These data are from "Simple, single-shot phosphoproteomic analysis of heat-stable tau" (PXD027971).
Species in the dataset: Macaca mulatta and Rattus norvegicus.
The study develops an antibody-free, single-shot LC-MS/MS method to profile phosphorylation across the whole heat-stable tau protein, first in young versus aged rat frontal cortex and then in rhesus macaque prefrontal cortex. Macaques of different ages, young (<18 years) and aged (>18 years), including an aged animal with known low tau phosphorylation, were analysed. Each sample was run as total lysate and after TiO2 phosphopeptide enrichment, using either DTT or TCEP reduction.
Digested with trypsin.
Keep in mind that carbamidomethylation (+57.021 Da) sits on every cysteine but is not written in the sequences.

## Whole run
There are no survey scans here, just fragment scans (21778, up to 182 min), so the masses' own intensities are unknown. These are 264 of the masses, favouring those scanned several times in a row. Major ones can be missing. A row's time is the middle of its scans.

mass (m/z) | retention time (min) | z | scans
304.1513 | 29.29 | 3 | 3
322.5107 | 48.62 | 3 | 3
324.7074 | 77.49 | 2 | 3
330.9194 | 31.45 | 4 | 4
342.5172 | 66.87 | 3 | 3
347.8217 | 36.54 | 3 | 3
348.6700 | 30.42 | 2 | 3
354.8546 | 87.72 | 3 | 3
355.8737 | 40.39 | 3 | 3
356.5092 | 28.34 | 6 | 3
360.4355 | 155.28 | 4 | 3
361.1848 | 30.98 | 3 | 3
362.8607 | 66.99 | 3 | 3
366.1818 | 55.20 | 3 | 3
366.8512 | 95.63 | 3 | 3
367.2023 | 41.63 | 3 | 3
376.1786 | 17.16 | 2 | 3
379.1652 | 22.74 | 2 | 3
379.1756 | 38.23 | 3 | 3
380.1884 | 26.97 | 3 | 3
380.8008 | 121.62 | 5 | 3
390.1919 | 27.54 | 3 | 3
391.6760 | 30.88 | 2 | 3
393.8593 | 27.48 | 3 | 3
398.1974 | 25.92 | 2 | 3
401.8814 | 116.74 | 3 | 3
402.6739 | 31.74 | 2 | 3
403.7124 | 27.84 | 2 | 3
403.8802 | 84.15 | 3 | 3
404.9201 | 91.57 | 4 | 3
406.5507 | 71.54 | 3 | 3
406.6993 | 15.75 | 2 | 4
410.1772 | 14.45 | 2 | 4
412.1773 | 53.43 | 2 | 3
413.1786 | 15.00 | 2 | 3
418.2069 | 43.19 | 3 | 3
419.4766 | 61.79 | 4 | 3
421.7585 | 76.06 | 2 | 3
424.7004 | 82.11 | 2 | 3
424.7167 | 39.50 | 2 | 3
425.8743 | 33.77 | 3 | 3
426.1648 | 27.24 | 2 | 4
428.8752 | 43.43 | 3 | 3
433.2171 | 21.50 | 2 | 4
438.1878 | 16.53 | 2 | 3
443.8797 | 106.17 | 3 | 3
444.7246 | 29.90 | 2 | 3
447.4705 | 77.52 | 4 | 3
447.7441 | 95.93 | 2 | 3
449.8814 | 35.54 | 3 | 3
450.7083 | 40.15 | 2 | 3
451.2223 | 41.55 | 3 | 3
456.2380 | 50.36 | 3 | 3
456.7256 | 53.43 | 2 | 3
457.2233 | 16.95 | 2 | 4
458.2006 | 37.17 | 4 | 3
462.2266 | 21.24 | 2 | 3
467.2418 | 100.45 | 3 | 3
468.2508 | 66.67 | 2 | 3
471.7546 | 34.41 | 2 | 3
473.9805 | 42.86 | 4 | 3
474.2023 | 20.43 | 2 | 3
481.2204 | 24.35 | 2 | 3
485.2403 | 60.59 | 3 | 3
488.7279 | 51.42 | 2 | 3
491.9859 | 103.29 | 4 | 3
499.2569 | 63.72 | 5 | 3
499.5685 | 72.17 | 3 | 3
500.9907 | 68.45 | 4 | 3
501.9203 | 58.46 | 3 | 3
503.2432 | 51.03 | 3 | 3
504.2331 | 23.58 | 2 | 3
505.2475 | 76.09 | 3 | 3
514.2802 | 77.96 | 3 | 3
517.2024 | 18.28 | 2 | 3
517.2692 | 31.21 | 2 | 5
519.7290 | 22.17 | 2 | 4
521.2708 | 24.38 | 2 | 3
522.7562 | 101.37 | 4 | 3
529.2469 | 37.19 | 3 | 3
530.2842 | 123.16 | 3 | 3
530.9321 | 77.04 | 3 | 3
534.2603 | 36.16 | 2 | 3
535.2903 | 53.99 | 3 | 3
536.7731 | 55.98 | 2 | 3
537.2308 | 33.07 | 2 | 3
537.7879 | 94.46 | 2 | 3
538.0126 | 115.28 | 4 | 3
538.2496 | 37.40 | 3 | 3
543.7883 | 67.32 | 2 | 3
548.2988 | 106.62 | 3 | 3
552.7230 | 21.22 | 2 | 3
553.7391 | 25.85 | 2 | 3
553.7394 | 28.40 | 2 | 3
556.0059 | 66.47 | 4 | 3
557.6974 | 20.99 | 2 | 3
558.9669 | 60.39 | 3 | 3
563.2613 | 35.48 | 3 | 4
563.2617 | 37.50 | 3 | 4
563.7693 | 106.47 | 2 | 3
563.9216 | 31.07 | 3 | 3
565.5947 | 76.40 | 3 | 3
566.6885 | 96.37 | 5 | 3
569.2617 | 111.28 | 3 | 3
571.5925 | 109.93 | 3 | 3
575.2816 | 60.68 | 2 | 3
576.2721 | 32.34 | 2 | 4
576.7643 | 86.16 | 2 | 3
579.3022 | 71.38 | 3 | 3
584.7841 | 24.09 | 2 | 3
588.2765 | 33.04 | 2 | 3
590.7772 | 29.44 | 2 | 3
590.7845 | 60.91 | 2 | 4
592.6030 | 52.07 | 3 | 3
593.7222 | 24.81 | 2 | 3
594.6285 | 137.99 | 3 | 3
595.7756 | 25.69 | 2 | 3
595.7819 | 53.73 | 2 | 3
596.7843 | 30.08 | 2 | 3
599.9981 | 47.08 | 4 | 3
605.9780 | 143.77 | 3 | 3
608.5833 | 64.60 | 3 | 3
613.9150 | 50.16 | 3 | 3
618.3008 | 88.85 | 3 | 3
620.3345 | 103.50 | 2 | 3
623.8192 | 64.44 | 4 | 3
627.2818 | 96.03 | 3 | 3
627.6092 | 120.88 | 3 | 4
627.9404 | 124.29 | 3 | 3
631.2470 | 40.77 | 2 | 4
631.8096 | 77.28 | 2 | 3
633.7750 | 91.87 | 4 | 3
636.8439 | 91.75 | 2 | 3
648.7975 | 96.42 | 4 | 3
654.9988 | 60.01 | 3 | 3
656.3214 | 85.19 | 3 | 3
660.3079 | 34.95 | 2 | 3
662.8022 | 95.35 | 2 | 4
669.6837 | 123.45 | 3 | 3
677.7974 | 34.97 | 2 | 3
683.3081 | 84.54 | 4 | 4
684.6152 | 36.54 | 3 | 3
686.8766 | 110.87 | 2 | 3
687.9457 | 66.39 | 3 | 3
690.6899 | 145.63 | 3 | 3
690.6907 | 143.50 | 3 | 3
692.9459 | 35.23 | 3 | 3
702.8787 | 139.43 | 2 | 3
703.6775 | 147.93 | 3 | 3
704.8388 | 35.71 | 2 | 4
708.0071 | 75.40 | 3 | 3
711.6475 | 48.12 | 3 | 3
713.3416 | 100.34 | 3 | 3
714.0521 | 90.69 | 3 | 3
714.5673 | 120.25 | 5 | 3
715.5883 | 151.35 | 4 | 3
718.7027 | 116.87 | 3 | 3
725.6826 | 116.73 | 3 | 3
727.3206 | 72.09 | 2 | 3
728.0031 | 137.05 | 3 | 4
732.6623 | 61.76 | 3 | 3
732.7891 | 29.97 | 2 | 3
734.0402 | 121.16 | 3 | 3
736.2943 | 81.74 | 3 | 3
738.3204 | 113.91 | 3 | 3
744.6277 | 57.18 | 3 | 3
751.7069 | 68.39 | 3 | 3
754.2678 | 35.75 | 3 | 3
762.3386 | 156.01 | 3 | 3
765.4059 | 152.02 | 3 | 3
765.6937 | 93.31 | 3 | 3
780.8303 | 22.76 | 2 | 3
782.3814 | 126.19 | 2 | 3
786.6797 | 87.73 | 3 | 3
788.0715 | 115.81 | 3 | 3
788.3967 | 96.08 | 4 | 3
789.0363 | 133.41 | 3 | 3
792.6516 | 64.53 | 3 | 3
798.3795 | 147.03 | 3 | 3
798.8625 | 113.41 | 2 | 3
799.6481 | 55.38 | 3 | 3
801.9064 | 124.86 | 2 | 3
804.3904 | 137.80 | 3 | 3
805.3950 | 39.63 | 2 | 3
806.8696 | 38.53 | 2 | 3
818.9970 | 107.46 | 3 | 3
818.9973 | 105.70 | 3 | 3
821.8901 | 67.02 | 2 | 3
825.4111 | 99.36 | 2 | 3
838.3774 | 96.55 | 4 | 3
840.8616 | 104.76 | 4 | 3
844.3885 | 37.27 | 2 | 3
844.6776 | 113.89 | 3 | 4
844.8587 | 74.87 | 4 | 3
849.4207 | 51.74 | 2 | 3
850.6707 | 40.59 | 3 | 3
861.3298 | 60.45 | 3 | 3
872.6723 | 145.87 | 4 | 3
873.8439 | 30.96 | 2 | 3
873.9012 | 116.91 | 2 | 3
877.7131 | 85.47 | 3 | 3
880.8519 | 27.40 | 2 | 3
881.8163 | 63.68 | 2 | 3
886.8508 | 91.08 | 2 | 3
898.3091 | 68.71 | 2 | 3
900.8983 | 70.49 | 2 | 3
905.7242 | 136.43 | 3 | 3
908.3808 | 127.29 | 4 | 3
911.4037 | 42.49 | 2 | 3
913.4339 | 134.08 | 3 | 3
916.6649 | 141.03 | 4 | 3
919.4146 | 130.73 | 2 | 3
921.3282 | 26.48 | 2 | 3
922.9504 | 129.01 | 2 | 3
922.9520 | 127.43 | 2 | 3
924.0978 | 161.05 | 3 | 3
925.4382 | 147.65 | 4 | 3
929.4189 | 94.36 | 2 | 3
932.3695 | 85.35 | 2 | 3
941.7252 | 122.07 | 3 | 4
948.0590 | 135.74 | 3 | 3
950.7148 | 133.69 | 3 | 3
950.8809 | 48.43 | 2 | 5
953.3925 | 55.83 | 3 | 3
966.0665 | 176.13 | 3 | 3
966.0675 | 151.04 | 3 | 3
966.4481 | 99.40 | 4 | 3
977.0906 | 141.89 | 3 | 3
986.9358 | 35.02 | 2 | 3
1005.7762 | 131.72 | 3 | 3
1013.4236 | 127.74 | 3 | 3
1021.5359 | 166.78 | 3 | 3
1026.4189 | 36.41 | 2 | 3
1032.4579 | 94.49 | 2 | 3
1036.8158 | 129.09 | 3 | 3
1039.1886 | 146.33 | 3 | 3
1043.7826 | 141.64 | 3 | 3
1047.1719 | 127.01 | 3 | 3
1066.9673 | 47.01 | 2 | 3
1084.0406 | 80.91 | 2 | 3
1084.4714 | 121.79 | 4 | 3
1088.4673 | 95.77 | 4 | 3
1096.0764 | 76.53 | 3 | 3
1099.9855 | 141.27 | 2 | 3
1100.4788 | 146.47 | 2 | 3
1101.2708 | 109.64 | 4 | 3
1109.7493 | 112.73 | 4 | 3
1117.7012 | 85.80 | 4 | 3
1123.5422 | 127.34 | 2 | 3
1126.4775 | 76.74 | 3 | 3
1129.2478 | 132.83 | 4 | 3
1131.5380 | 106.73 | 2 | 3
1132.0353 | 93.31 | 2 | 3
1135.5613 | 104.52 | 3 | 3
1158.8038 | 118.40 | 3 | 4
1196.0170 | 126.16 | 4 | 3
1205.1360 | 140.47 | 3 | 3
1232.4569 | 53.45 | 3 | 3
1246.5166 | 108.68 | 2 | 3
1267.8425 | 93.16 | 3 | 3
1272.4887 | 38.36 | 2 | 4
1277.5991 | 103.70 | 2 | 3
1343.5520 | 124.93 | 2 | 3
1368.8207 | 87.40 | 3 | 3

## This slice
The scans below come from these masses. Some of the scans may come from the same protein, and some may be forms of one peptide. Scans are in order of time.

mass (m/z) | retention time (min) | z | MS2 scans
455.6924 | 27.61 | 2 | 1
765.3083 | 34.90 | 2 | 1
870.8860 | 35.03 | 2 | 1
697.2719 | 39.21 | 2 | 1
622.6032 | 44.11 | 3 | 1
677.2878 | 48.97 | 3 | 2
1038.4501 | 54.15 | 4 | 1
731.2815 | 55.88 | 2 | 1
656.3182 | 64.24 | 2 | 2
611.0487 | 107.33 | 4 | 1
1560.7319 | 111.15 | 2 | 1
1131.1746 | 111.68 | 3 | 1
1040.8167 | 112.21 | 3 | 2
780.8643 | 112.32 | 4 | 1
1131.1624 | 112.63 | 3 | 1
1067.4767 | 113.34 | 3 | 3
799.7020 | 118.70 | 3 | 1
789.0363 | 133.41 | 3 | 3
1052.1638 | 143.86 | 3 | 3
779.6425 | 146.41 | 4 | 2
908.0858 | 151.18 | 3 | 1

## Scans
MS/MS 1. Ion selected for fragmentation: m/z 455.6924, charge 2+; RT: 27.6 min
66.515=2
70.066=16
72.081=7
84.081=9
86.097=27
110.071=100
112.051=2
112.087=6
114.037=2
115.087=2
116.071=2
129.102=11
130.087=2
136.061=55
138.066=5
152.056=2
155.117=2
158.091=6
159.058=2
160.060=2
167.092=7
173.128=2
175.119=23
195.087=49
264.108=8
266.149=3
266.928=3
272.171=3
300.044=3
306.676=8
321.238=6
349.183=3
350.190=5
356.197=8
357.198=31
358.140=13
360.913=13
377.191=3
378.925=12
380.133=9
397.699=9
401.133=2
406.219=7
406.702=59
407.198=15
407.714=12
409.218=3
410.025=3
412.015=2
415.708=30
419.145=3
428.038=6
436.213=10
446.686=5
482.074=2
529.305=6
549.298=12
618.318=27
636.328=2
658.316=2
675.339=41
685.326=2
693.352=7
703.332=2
Interpreted peaks:
110.071 imm. H
406.702 prec-H3PO4++
195.087 b2+
675.339 y7-H3PO4+
618.318 y6-H3PO4+
86.097 imm. L/I
175.119 y1+
549.298 y5+
436.213 y4+
264.108 b3-H3PO4+
167.092 a2+
158.091 y1-NH3+
112.087 imm. R-NH3
446.686 prec-H2O++
266.149 y5-H2O++
349.183 y3+
377.191 b4-H3PO4+
Proposed sequence: HGS(ph)LSSSR (prob. 0.99)
From: Ras association (RalGDS/AF-6) and pleckstrin homology domains 1 (RAPH1, A0A1D5RG51)

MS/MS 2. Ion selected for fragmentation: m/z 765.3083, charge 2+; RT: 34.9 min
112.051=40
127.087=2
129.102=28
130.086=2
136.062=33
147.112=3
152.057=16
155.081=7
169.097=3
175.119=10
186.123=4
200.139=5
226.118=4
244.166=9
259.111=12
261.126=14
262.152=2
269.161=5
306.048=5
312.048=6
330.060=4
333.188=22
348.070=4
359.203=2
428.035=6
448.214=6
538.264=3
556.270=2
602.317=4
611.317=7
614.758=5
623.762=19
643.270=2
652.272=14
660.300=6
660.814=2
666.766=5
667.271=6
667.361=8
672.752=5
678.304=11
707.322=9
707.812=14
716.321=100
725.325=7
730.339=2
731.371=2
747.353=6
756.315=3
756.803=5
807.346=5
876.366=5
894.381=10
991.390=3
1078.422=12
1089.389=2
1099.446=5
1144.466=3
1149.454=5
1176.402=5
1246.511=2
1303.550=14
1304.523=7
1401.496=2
Interpreted peaks:
716.321 prec-H3PO4++
333.188 y3+
623.762 y12-H3PO4++
652.272 y13-H3PO4++
1303.550 y13-H3PO4+
1078.422 y10-H3PO4+
678.304 y6+
175.119 y1+
155.081 int(GP)
448.214 y4+
660.300 y6-H2O+
756.803 prec-NH3++
1176.402 y10+
807.346 y7+
672.752 y12++
1149.454 y11-H3PO4+
876.366 y8-H3PO4+
1099.446 b11-H3PO4+
186.123 b2+
226.118 int(GPA)
538.264 b6-H2O+
991.390 y9-H3PO4+
169.097 b2-NH3+
556.270 b6+
1246.511 y12-H3PO4+
127.087 int(GP-CO)
262.152 y2+
Proposed sequence: KGPASDS(ph)ETEDASR (prob. 0.90); KGPAS(ph)DSETEDASR (prob. 0.10)
From: Protein IWS1 homolog (IWS1, G7NB48)

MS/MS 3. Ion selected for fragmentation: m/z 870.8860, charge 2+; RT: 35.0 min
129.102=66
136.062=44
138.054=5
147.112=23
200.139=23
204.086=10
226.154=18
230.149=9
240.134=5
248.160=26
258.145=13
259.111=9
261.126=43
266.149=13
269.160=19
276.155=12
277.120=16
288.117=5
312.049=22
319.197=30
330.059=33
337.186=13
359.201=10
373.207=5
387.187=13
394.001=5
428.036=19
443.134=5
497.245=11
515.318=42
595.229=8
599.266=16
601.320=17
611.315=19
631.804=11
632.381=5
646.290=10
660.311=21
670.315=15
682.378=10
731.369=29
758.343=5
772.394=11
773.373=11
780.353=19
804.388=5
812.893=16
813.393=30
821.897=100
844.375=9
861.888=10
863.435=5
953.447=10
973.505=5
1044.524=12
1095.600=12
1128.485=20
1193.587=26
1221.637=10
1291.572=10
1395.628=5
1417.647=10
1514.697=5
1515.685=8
Interpreted peaks:
821.897 prec-H3PO4++
129.102 y1-H2O+
515.318 y5+
319.197 y3+
248.160 y2+
147.112 y1+
1128.485 b11-H3PO4+
226.154 b2+
599.266 b5+
337.186 b3-H2O+
1044.524 y11-H3PO4+
861.888 prec-H2O++
1417.647 y14-H3PO4+
844.375 b8+
230.149 y2-H2O+
1395.628 b14-H3PO4+
1514.697 y15-H3PO4+
Proposed sequence: KPEEDASSSQS(ph)PVATK (prob. 0.70); KPEEDASSS(ph)QSPVATK (prob. 0.20)
From: Reticulon (RTN1, I2CY00)

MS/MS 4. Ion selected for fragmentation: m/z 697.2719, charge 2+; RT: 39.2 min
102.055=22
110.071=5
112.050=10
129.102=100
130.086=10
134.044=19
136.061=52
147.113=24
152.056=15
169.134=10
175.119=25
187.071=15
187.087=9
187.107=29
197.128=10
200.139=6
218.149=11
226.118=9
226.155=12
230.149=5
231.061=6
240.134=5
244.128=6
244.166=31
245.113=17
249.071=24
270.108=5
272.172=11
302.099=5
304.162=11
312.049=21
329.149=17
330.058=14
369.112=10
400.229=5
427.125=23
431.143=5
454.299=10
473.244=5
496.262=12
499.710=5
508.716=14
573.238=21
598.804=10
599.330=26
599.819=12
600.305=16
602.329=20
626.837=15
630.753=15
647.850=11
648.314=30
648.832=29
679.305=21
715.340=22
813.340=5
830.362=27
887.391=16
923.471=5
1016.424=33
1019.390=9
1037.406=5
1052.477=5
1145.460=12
Interpreted peaks:
1016.424 b9+
830.362 b7+
249.071 y2+
715.340 b6+
102.055 imm. E
573.238 b10++
134.044 y1+
887.391 b8+
600.305 b5+
630.753 b11++
508.716 b9++
1145.460 b10+
231.061 y2-H2O+
813.340 b7-NH3+
400.229 b3+
499.710 b9-H2O++
302.099 int(DGE)
Proposed sequence: KRDAEDDGEEDD (prob. 0.98)
From: Acidic leucine-rich nuclear phosphoprotein 32 family member E (Anp32e, Q5XIE0, Rattus norvegicus)

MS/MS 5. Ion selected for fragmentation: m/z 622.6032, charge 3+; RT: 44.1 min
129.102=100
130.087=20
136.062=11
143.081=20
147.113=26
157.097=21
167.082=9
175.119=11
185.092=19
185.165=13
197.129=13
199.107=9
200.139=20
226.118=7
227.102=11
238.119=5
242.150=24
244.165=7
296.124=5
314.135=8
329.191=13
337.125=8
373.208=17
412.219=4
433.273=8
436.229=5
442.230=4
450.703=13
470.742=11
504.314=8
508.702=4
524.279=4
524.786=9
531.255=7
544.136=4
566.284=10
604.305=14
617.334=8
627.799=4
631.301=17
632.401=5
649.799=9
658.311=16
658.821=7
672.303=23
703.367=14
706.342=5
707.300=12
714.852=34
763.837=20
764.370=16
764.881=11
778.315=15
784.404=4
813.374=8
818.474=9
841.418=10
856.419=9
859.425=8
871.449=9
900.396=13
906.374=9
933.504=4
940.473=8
Interpreted peaks:
129.102 y1-H2O+
147.113 y1+
242.150 b3+
143.081 b2+
763.837 y14-H3PO4++
130.087 y1-NH3+
707.300 y13-H3PO4++
566.284 y11-H3PO4++
818.474 y8+
433.273 y4+
813.374 y15-H3PO4++
504.314 y5+
933.504 y9+
Proposed sequence: AAVLS(ph)DS(ph)EDGEKASAKK (prob. 0.99)
From: Protein IWS1 homolog (IWS1, G7NB48)

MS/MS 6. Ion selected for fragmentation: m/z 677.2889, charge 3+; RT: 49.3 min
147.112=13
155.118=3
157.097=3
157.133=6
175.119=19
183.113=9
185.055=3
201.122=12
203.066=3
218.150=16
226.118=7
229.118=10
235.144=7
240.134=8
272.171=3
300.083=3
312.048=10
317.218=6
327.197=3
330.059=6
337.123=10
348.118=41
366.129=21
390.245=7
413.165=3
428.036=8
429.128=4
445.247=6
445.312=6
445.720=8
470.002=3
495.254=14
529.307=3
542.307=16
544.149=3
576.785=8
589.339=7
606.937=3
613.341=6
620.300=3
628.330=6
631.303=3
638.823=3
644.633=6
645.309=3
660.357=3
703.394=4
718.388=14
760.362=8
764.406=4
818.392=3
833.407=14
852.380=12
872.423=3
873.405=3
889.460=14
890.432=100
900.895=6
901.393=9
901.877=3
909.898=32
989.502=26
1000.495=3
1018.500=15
Interpreted peaks:
909.898 y16-H3PO4++
218.150 y2+
1018.500 y9+
889.460 y8+
147.112 y1+
201.122 a2+
852.380 y15-H3PO4++
229.118 b2+
760.362 y13++
317.218 y3+
644.633 prec-H3PO4+++
445.312 y4+
703.394 y6+
413.165 b4-H3PO4+
872.423 y8-NH3+
1000.495 y9-H2O+
Proposed sequence: LDS(ph)DEDEKEGEEEKVAK (prob. 0.99)
From: Protein IWS1 homolog (IWS1, G7NB48)

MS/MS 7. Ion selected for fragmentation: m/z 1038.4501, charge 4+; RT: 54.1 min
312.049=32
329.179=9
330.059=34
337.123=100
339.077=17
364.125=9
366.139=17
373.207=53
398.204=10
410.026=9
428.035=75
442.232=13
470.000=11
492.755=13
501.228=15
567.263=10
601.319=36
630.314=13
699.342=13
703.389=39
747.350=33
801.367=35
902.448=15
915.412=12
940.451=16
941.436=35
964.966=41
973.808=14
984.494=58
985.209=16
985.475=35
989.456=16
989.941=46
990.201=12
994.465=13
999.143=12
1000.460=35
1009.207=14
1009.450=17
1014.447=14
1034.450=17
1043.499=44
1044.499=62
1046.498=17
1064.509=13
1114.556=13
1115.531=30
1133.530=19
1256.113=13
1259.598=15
Interpreted peaks: none made
Proposed sequence: not identified

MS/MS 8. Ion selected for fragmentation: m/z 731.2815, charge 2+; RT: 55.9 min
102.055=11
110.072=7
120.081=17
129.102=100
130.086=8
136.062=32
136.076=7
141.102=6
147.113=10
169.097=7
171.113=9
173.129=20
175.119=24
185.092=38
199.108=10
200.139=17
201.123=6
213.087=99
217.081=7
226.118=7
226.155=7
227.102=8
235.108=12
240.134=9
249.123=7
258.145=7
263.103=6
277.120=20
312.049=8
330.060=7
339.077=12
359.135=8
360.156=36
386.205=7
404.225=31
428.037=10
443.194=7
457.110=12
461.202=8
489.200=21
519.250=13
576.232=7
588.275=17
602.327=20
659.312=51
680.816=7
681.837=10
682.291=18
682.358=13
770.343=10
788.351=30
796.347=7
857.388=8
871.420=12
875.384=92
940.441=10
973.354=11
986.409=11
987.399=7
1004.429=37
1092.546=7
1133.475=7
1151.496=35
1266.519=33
Interpreted peaks:
213.087 b2+
875.384 y8-H3PO4+
659.312 y6-H3PO4+
185.092 a2+
1004.429 y9-H3PO4+
360.156 b3+
1151.496 y10-H3PO4+
1266.519 y11-H3PO4+
404.225 y3+
788.351 y7-H3PO4+
175.119 y1+
489.200 b4+
277.120 int(FE)
682.291 prec-H3PO4++
120.081 imm. F
588.275 y5-H3PO4+
519.250 y4+
235.108 int(DF-CO)
102.055 imm. E
973.354 y8+
461.202 a4+
217.081 int(ES)
249.123 int(FE-CO)
576.232 b5+
263.103 int(DF)
Proposed sequence: PDFESEAS(ph)DTQR (prob. 0.99)
From: Rab-like protein 6 (C9orf86, I0FT90)

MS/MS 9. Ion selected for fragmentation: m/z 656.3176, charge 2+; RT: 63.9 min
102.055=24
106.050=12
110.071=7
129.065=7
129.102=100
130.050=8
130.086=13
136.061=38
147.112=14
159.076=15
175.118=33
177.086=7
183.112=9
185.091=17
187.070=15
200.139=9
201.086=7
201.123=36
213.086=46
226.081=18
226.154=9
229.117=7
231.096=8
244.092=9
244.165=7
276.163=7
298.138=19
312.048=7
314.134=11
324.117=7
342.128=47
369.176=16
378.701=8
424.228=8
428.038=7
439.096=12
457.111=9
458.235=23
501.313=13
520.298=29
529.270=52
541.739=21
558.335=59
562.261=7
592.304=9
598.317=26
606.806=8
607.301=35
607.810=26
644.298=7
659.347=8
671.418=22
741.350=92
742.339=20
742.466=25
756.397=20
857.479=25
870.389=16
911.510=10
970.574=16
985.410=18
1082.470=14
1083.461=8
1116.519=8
Interpreted peaks:
129.102 y1-H2O+
558.335 y5+
520.298 y10-H3PO4++
857.479 y8+
671.418 y6+
970.574 y9+
147.112 y1+
501.313 y4+
130.086 y1-NH3+
244.092 b3-H3PO4+
Proposed sequence: SSS(ph)LDALGPTRK (prob. 0.70); S(ph)SSLDALGPTRK (prob. 0.20); SS(ph)SLDALGPTRK (prob. 0.05)
From: Uncharacterized protein C1orf198 isoform 1 (C1orf198, H9F4N1)
Probable co-eluting peptide: DLPDEPDAPADR, 2+, precursor 655.80. Ions: y1+ 175.118, b2+ 229.117, y4+ 458.235, y5+ 529.270, y6+ 644.298, y7+ 741.350, y8+ 870.389, y10+ 1082.470

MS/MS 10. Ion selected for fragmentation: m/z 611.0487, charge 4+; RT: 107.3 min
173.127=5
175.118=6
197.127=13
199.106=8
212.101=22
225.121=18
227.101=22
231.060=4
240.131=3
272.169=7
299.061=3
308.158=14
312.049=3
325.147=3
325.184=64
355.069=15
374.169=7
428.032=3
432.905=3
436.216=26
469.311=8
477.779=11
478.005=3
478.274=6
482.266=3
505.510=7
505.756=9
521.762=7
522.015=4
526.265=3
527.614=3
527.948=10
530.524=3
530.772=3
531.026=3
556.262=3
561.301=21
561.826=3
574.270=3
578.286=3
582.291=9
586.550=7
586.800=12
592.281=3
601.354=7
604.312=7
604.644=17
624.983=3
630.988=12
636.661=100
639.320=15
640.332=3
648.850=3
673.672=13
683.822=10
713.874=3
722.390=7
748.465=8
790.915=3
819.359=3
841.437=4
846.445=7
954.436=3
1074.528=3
Interpreted peaks:
636.661 y17+++
436.216 b4-H3PO4+
227.101 int(PE)
561.301 y15+++
225.121 b2+
308.158 b3-H3PO4+
197.127 a2+
586.800 prec-H3PO4++++ isotope
477.779 y9++
199.106 int(PE-CO)
586.550 prec-H3PO4++++
604.312 y16+++
272.169 y2+
722.390 y13++
175.118 y1+
841.437 y15++
640.332 y12-NH3++
432.905 y12+++
819.359 b14-H2O++
527.614 y14+++
713.874 y13-NH3++
648.850 y12++
790.915 y14++
240.131 int(PAA)
Proposed sequence: (pyro)-QLT(ph)QPETHFGREPAATVSRPR (prob. 0.98)
From: Drebrin-like protein (DBNL, A0A1D5QWS7)

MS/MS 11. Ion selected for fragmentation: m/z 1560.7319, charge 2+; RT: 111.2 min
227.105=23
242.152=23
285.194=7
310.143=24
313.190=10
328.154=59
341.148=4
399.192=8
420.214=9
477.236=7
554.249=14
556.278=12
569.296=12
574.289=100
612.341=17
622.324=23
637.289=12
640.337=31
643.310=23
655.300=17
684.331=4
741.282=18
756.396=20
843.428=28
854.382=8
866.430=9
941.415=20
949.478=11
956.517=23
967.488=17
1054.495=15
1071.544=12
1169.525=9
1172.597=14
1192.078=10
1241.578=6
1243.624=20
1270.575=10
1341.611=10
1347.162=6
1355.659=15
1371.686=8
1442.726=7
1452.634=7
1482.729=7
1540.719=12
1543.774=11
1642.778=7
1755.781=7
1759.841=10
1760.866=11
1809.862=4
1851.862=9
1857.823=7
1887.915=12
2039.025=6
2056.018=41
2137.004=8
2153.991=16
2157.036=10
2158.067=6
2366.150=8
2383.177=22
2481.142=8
Interpreted peaks:
574.289 y6+
328.154 int(PET)
2056.018 y22-H3PO4+
640.337 b7+
843.428 y9-H3PO4+
310.143 int(PET-H2O)
956.517 y10-H3PO4+
622.324 b7-H2O+
643.310 y7-H3PO4+
227.105 int(PE)
242.152 b3+
2383.177 y25-H3PO4+
941.415 y9+
1243.624 y13-H3PO4+
756.396 y8-H3PO4+
741.282 y7+
967.488 b10+
612.341 a7+
655.300 int(PETPET)
2153.991 y22+
1355.659 y28-H3PO4++
1054.495 y10+
1172.597 y12-H3PO4+
554.249 int(PETPE)
1887.915 y20-H3PO4+
556.278 y6-H2O+
1071.544 y11-H3PO4+
1540.719 y15+
1543.774 y16-H3PO4+
949.478 b10-H2O+
2157.036 y23-H3PO4+
1192.078 y25-H3PO4++
1341.611 y13+
313.190 b4+
1270.575 y12+
1759.841 y18-H3PO4+
1169.525 y11+
866.430 b9+
420.214 y4+
399.192 int(APET)
2481.142 y25+
1371.686 y14-H3PO4+
854.382 y8+
1442.726 y15-H3PO4+
477.236 y5+
285.194 a4+
1452.634 y14-NH3+
1857.823 y18+
341.148 int(PGGE)
Proposed sequence: AGLAPETPETPAGASETAQATDLSLS(ph)PGGESK (prob. 0.90)
From: Proline rich transmembrane protein 2 (PRRT2, F6YBL7)

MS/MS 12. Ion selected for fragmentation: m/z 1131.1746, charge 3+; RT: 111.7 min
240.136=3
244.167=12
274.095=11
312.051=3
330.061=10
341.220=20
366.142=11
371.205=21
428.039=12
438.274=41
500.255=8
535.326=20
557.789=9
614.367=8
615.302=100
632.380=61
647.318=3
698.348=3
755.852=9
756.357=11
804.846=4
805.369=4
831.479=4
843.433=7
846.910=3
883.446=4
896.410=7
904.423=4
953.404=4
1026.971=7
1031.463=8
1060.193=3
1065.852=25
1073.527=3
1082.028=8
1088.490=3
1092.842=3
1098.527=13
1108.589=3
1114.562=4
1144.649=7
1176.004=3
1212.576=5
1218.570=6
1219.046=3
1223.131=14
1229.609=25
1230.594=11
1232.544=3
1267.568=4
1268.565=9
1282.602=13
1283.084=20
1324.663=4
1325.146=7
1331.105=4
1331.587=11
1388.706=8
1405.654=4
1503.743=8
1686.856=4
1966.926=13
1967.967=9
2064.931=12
Interpreted peaks:
615.302 b10++
632.380 y6+
438.274 y4+
1229.609 b10+
371.205 b3+
341.220 y3+
535.326 y5+
244.167 y2+
2064.931 y19-H3PO4+
756.357 b13-H3PO4++ isotope
1331.587 b23-H3PO4++
557.789 b9++
755.852 b13-H3PO4++
500.255 b4+
1503.743 y14+
1388.706 y13+
1144.649 y11+
843.433 b7+
1212.576 b10-NH3+
1114.562 b9+
953.404 b16-H3PO4++
804.846 b13++
831.479 y8+
698.348 b12-H3PO4++
647.318 b5+
Proposed sequence: RVDEFPVRDDPS(ph)DVT(ph)DEDEALAQPPPPPK (prob. 0.90)
From: Rab-like protein 6 (C9orf86, I0FT90)

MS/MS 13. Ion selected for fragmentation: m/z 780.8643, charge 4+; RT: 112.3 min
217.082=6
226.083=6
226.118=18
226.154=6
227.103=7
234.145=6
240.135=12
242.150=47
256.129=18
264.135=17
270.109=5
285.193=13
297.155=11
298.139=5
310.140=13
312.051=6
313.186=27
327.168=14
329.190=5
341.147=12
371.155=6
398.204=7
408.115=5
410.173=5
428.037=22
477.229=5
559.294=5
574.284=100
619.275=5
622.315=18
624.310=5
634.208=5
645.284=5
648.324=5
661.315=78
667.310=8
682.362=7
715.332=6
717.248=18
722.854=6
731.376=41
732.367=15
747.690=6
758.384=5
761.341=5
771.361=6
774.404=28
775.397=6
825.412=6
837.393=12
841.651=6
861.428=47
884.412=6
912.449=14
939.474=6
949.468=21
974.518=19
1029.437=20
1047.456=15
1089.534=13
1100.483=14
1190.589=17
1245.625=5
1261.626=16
The same neutral mass as scan 11, at another charge. A modification may sit on another residue here, which would move the fragments between the two sites. Shared peaks include scan 11's b3+, b4+, y5+ and y6+.
Interpreted peaks:
574.284 y6+
661.315 y7+
242.150 b3+
861.428 y9+
774.404 y8+
313.186 b4+
949.468 b10-H3PO4+
1029.437 b10-H2O+
974.518 y10+
622.315 b7-H3PO4+
226.118 int(PAG)
1190.589 y12+
1261.626 y13+
1047.456 b10+
327.168 int(TPAG)
1089.534 y11+
285.193 a4+
837.393 y17-NH3++
341.147 int(PGGE)
297.155 int(PAGA)
227.103 int(PE)
217.082 int(SE)
234.145 y2+
408.115 int(PET(ph))
1245.625 b14-H3PO4+
477.229 y5+
298.139 int(APE)
634.208 int(PET(ph)PE)
Proposed sequence: AGLAPET(ph)PETPAGASETAQATDLSLSPGGESK (prob. 0.75); AGLAPETPET(ph)PAGASETAQATDLSLSPGGESK (prob. 0.10)
From: Proline rich transmembrane protein 2 (PRRT2, F6YBL7)

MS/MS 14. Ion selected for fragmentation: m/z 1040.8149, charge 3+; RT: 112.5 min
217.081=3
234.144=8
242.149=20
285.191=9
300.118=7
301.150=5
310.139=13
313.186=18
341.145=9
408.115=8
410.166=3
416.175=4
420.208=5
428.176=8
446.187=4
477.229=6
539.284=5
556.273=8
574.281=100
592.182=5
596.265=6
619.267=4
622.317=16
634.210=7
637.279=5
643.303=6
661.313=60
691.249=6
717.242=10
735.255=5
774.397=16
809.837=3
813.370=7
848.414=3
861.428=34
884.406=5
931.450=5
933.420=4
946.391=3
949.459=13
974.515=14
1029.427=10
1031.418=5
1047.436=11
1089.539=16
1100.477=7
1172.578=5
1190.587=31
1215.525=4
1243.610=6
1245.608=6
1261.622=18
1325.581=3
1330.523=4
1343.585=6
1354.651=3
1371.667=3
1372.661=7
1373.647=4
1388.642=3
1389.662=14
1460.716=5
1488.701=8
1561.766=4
Same neutral mass as scan 11, in a different charge state. A modification may sit on another residue here, which would move the fragments between the two sites. Shared peaks include scan 11's b3+, b4+, y4+, y5+ and y6+.
Interpreted peaks:
574.281 y6+
661.313 y7+
861.428 y9+
1190.587 y12+
242.149 b3+
1261.622 y13+
313.186 b4+
622.317 b7-H3PO4+
774.397 y8+
1089.539 y11+
974.515 y10+
949.459 b10-H3PO4+
1047.436 b10+
1029.427 b10-H2O+
285.191 a4+
341.145 int(PGGE)
428.176 int(PGGES)
556.273 y6-H2O+
408.115 int(PET(ph))
234.144 y2+
1372.661 y14-NH3+
634.210 int(PET(ph)PE)
1245.608 b14-H3PO4+
477.229 y5+
1343.585 b14+
1243.610 y13-H2O+
643.303 y7-H2O+
420.208 y4+
539.284 b6+
1460.716 y15+
1172.578 y12-H2O+
735.255 int(PET(ph)PET)
301.150 int(TAQ)
416.175 int(QATD)
1215.525 b12+
1561.766 y16+
1371.667 y14-H2O+
1325.581 b14-H2O+
217.081 int(SE)
946.391 b9+
848.414 b9-H3PO4+
Proposed sequence: AGLAPET(ph)PETPAGASETAQATDLSLSPGGESK (prob. 0.95)
From: Proline rich transmembrane protein 2 (PRRT2, F6YBL7)

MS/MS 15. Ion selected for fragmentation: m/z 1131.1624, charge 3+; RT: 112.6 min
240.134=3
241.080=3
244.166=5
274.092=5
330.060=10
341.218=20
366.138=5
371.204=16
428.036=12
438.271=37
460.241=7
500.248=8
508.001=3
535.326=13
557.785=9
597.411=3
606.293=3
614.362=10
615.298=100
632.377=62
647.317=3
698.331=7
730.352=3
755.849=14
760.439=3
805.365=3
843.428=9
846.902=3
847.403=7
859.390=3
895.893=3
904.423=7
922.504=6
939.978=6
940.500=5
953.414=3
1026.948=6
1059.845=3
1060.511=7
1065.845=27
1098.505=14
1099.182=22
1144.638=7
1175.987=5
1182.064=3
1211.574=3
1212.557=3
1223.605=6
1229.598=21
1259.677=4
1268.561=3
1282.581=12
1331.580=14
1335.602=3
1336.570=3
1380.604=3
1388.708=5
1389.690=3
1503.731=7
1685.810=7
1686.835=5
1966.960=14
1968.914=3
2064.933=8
The same precursor as scan 12. Shared peaks include that scan's y2+, y3+, y4+, y5+, y6+, y11+, y13+ and y14+.
Interpreted peaks:
615.298 b10++
632.377 y6+
438.271 y4+
1229.598 b10+
341.218 y3+
371.204 b3+
1098.505 prec-H3PO4+++
1331.580 b23-H3PO4++
755.849 b13-H3PO4++
535.326 y5+
557.785 b9++
843.428 b7+
2064.933 y19-H3PO4+
500.248 b4+
698.331 b12-H3PO4++
1144.638 y11+
1503.731 y14+
244.166 y2+
1388.708 y13+
1259.677 y12+
895.893 b15-H3PO4++
1211.574 b10-H2O+
760.439 y7+
647.317 b5+
1212.557 b10-NH3+
953.414 b16-H3PO4++
606.293 b10-H2O++
Proposed sequence: RVDEFPVRDDPS(ph)DVT(ph)DEDEALAQPPPPPK (prob. 0.99)
From: Rab-like protein 6 (C9orf86, I0FT90)

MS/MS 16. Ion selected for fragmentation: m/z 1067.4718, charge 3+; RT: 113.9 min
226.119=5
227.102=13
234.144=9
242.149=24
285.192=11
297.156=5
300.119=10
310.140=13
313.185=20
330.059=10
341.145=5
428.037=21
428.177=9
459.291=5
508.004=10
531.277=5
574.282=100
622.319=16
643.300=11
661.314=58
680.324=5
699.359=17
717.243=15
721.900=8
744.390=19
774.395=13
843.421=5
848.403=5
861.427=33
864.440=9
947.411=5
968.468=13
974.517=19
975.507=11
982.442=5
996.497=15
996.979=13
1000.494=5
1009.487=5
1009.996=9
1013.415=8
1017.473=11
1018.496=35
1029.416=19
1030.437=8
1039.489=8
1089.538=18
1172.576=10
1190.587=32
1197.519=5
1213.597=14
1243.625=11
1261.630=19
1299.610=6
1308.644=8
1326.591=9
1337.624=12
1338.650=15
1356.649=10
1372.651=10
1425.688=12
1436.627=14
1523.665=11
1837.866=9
Compared with scan 11, this peptide measures about 79.94 Da heavier. Shared peaks include scan 11's b3+, b4+ and y6+.
Interpreted peaks:
574.282 y6+
661.314 y7+
861.427 y9+
1190.587 y12+
242.149 b3+
313.185 b4+
974.517 y10+
1029.416 b10-H3PO4+
1261.630 y13+
1089.538 y11+
622.319 b7-H3PO4+
774.395 y8+
227.102 int(PE)
1243.625 y13-H2O+
643.300 y7-H2O+
285.192 a4+
1172.576 y12-H2O+
1372.651 y14-NH3+
234.144 y2+
428.177 int(PGGES)
226.119 int(PAG)
341.145 int(PGGE)
297.156 int(PAGA)
843.421 y9-H2O+
1197.519 b12-H3PO4+
848.403 b9-H3PO4+
Proposed sequence: AGLAPET(ph)PET(ph)PAGASETAQATDLSLSPGGESK (prob. 0.80); AGLAPET(ph)PETPAGAS(ph)ETAQATDLSLSPGGESK (prob. 0.05)
From: Proline rich transmembrane protein 2 (PRRT2, F6YBL7)

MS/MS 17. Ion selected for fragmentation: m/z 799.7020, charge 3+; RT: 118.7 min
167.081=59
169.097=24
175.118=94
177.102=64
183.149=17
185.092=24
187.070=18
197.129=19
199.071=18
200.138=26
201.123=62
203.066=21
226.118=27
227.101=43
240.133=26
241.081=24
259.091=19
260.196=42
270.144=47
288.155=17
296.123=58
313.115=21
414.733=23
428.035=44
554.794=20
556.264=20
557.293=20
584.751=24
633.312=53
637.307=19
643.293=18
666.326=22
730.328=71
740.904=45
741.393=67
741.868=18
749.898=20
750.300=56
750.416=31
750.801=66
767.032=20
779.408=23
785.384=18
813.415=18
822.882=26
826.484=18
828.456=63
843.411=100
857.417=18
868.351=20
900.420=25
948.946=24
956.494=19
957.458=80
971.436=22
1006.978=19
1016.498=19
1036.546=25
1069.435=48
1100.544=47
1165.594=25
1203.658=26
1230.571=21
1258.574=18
Interpreted peaks:
843.411 y7+
175.118 y1+
730.328 y6+
1069.435 b10+
270.144 int(ISS-H2O)
1100.544 y10+
1165.594 y11-CH4SO+
1036.546 y10-CH4SO+
584.751 b11++
779.408 y7-CH4SO+
666.326 y6-CH4SO+
767.032 prec-H3PO4+++
556.264 y4+
868.351 b8+
956.494 y8+
643.293 y5+
288.155 int(ISS)
Proposed sequence: RSSAGS(ph)LESNVEGSIISSPHM(ox)R (prob. 0.40); RSS(ph)AGSLESNVEGSIISSPHM(ox)R (prob. 0.30); RS(ph)SAGSLESNVEGSIISSPHM(ox)R (prob. 0.30)
From: IQ motif and Sec7 domain ArfGEF 1 (IQSEC1, A0A5F7ZE49)

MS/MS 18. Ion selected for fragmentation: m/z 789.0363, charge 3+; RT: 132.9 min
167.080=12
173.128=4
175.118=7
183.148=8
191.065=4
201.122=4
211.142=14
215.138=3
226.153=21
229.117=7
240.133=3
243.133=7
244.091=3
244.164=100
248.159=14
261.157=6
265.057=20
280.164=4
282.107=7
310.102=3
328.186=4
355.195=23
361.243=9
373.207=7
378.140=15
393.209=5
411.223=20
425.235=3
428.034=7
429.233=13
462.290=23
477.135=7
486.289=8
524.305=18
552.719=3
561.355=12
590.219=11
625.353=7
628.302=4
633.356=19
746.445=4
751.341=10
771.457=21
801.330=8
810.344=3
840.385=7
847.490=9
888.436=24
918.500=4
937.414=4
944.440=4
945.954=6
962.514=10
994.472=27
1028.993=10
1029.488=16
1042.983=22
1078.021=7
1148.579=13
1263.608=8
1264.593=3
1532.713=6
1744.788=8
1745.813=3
Interpreted peaks:
244.164 y2+
994.472 y17++
888.436 y15++
355.195 y3-H2O+
226.153 y2-H2O+
265.057 int(PS(ph))
633.356 y5+
1029.488 y18-H3PO4++ isotope
378.140 b3+
211.142 b2+
1148.579 y10+
590.219 b5+
1028.993 y18-H3PO4++
962.514 y8+
751.341 y19+++
847.490 y7+
183.148 a2+
801.330 b14-H2O++
486.289 y4+
1263.608 y11+
477.135 int(PS(ph)PD)
229.117 int(DI)
373.207 y3+
243.133 int(LE)
945.954 y16++
261.157 int(LF)
201.122 int(DI-CO)
280.164 b3-H3PO4+
746.445 y6+
244.091 int(QD)
215.138 int(TL)
Proposed sequence: LPS(ph)PDIRQDDGEDTLFLEPK (prob. 0.99)
From: Uncharacterized protein C1orf198 isoform 1 (C1orf198, H9F4N1)

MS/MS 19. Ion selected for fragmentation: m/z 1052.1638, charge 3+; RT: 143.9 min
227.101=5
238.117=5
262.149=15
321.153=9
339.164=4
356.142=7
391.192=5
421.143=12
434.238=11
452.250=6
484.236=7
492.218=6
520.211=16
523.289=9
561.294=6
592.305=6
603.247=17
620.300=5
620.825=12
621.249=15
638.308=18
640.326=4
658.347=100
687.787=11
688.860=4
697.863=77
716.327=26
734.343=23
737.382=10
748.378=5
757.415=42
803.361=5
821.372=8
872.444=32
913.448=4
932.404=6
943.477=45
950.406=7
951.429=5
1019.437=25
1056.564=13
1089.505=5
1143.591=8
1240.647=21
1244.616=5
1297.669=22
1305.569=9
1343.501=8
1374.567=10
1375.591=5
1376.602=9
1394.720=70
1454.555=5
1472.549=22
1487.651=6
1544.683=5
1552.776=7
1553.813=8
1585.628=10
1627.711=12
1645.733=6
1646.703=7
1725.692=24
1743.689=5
Interpreted peaks:
658.347 y6+
697.863 y14++
1394.720 y14+
943.477 y9+
757.415 y7+
872.444 y8+
734.343 b7-NH3+
1297.669 y13+
1472.549 b13-NH3+
1240.647 y12+
520.211 b5-NH3+
262.149 y2+
1056.564 y10+
620.825 y12++
421.143 b4-NH3+
1585.628 b14-NH3+
1343.501 b12-NH3+
1143.591 y11+
821.372 b8-NH3+
1552.776 y16+
356.142 int(PEE)
950.406 b9-NH3+
484.236 int(PSLAD)
452.250 int(PGPSL)
561.294 y5+
391.192 y3+
1743.689 b16-NH3+
748.378 y15++
227.101 int(PE)
640.326 y13-H2O++
339.164 int(PGPS)
688.860 y14-H2O++
Proposed sequence: ENGHVTISES(ph)PEELGTPGPSLADVPGLESR (prob. 0.70); ENGHVTIS(ph)ESPEELGTPGPSLADVPGLESR (prob. 0.10)
From: Reticulon (RTN1, I2CY00), if the peptide is right

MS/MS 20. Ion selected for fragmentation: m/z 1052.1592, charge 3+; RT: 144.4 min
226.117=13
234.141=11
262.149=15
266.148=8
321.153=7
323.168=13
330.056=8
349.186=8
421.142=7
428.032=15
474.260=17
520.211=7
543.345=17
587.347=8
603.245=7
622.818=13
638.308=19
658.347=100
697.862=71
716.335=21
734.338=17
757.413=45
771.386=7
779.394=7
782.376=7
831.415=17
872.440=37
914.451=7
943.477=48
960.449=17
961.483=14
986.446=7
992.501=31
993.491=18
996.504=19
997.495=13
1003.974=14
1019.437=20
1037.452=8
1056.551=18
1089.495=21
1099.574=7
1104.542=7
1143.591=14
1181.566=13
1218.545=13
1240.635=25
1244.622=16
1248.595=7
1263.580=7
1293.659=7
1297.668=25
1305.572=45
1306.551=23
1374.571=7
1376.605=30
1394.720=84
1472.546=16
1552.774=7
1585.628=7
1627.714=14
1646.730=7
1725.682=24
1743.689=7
Interpreted peaks:
658.347 y6+
1394.720 y14+
697.862 y14++
943.477 y9+
757.413 y7+
872.440 y8+
1297.668 y13+
1240.635 y12+
1056.551 y10+
734.338 b7-NH3+
1472.546 b13-NH3+
262.149 y2+
1143.591 y11+
520.211 b5-NH3+
421.142 b4-NH3+
1552.774 y16+
1585.628 b14-NH3+
1743.689 b16-NH3+
1248.595 b25-H3PO4++
Proposed sequence: ENGHVTISES(ph)PEELGTPGPSLADVPGLESR (prob. 0.45); ENGHVTIS(ph)ESPEELGTPGPSLADVPGLESR (prob. 0.25); ENGHVT(ph)ISESPEELGTPGPSLADVPGLESR (prob. 0.20)
From: Reticulon (RTN1, I2CY00)

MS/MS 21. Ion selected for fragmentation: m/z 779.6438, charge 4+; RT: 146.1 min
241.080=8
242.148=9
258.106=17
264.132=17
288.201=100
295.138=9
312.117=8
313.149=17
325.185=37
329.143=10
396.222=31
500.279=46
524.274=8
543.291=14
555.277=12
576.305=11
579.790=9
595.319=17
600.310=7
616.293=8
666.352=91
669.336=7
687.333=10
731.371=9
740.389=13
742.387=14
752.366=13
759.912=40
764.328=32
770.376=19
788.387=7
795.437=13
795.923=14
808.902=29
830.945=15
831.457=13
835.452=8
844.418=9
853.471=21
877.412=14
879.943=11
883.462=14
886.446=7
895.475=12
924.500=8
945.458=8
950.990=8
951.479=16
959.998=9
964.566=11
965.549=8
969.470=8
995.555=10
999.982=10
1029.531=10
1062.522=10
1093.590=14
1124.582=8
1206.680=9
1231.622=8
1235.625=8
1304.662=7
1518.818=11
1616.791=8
Interpreted peaks:
288.201 y2+
666.352 y6-H3PO4+
500.279 y4+
759.912 y14-H3PO4++
325.185 int(QPV)
764.328 y6+
396.222 b4+
808.902 y14++
595.319 b6+
313.149 int(PSQ)
258.106 int(QE)
830.945 y16-H3PO4++
1093.590 y10-H3PO4+
543.291 int(PVQAF)
742.387 b7+
877.412 y7+
795.437 y15-H3PO4++
895.475 y17-H3PO4++
555.277 int(PSQLE)
1518.818 y14-H3PO4+
879.943 y16++
999.982 y18-NH3++
329.143 int(QEA)
1062.522 y9+
295.138 int(PSQ-H2O)
242.148 int(LQ)
844.418 y15++
1206.680 y11-H3PO4+
1616.791 y14+
969.470 b10-H2O+
524.274 b5+
1304.662 y11+
886.446 b9+
600.310 int(PVQAFG)
Proposed sequence: AQPVQAFGSTLQEAAPSQLEGKLPS(ph)PDIR (prob. 0.99)
From: Uncharacterized protein C1orf198 isoform 1 (C1orf198, H9F4N1)

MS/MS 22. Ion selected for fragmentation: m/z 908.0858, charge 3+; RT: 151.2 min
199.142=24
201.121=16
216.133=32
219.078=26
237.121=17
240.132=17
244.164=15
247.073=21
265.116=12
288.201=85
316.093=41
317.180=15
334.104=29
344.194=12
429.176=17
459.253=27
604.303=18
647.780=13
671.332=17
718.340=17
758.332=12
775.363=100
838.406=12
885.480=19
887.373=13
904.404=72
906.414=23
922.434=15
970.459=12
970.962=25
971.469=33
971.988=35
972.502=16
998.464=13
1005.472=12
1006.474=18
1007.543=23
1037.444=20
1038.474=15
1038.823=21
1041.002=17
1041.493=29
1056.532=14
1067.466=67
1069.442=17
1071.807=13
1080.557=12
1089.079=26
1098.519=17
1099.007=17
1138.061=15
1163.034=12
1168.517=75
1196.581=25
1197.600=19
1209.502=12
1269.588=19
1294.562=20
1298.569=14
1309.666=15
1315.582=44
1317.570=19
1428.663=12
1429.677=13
Interpreted peaks:
775.363 y7+
288.201 y2+
1168.517 y10+
904.404 y8+
1067.466 y9+
1315.582 y11+
1196.581 b11-H3PO4+
199.142 b2+
1037.444 b9+
1294.562 b11+
604.303 y5+
718.340 y6+
1098.519 y19-H3PO4++
237.121 int(TY-CO)
201.121 int(VT)
1309.666 b12-H3PO4+
647.780 b11++
887.373 y8-NH3+
1429.677 y12+ isotope
758.332 y7-NH3+
1163.034 y20-H3PO4++
1428.663 y12+
265.116 int(TY)
1209.502 b21-NH3++
Proposed sequence: VVTEKS(ph)PTDWALFTYEGNSNDIR (prob. 0.90); VVTEKSPT(ph)DWALFTYEGNSNDIR (prob. 0.05)
From: Drebrin-like protein (DBNL, A0A1D5QWS7)

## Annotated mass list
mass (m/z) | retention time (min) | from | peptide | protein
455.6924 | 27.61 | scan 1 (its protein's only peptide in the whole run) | HGS(ph)LSSSR | RAPH1 (rests on one peptide)
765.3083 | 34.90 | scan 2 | KGPASDS(ph)ETEDASR (site uncertain) | IWS1
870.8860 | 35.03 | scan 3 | KPEEDASSSQS(ph)PVATK (site uncertain) | RTN1
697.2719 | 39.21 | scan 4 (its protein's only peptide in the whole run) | KRDAEDDGEEDD | Anp32e (rests on one peptide)
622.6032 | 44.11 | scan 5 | AAVLS(ph)DS(ph)EDGEKASAKK | IWS1
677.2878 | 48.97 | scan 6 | LDS(ph)DEDEKEGEEEKVAK | IWS1
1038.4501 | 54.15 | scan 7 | unknown | -
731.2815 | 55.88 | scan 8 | PDFESEAS(ph)DTQR | C9orf86
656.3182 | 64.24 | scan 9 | SSS(ph)LDALGPTRK (site uncertain) | C1orf198
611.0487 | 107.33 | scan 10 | (pyro)-QLT(ph)QPETHFGREPAATVSRPR | DBNL
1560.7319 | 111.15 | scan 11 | AGLAPETPETPAGASETAQATDLSLS(ph)PGGESK | PRRT2
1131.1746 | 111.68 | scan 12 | RVDEFPVRDDPS(ph)DVT(ph)DEDEALAQPPPPPK | C9orf86
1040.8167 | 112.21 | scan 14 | AGLAPET(ph)PETPAGASETAQATDLSLSPGGESK | PRRT2
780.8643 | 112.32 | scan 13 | AGLAPET(ph)PETPAGASETAQATDLSLSPGGESK (site uncertain) | PRRT2
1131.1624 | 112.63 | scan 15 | RVDEFPVRDDPS(ph)DVT(ph)DEDEALAQPPPPPK | C9orf86
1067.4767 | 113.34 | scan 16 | AGLAPET(ph)PET(ph)PAGASETAQATDLSLSPGGESK (site uncertain) | PRRT2
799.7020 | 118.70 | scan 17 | RSSAGS(ph)LESNVEGSIISSPHM(ox)R (site uncertain) | IQSEC1
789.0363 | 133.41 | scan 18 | LPS(ph)PDIRQDDGEDTLFLEPK | C1orf198
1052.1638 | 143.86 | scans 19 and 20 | ENGHVTISES(ph)PEELGTPGPSLADVPGLESR (uncertain) | RTN1, if the peptide is right
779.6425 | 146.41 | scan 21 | AQPVQAFGSTLQEAAPSQLEGKLPS(ph)PDIR | C1orf198
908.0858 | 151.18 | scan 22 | VVTEKS(ph)PTDWALFTYEGNSNDIR (site uncertain) | DBNL

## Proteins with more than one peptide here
- Scans 2, 5 and 6: 3 peptides of Protein IWS1 homolog (IWS1, G7NB48). These scans cover residues 309-322, 375-391 and 394-410 of its 819 residues.
- Scans 3 and 20: 2 peptides of Reticulon (RTN1, I2CY00). These scans cover residues 130-159 and 553-568 of its 776 residues. Scan 19 may belong here too.
- Scans 8, 12 and 15: 2 peptides of Rab-like protein 6 (C9orf86, I0FT90). These scans cover residues 573-613 of its 728 residues.
- Scans 9, 18 and 21: 3 peptides of Uncharacterized protein C1orf198 isoform 1 (C1orf198, H9F4N1). These scans cover residues 162-173 and 254-295 of its 316 residues.
- Scans 10 and 22: 2 peptides of Drebrin-like protein (DBNL, A0A1D5QWS7). These scans cover residues 19-41 and 290-310 of its 388 residues.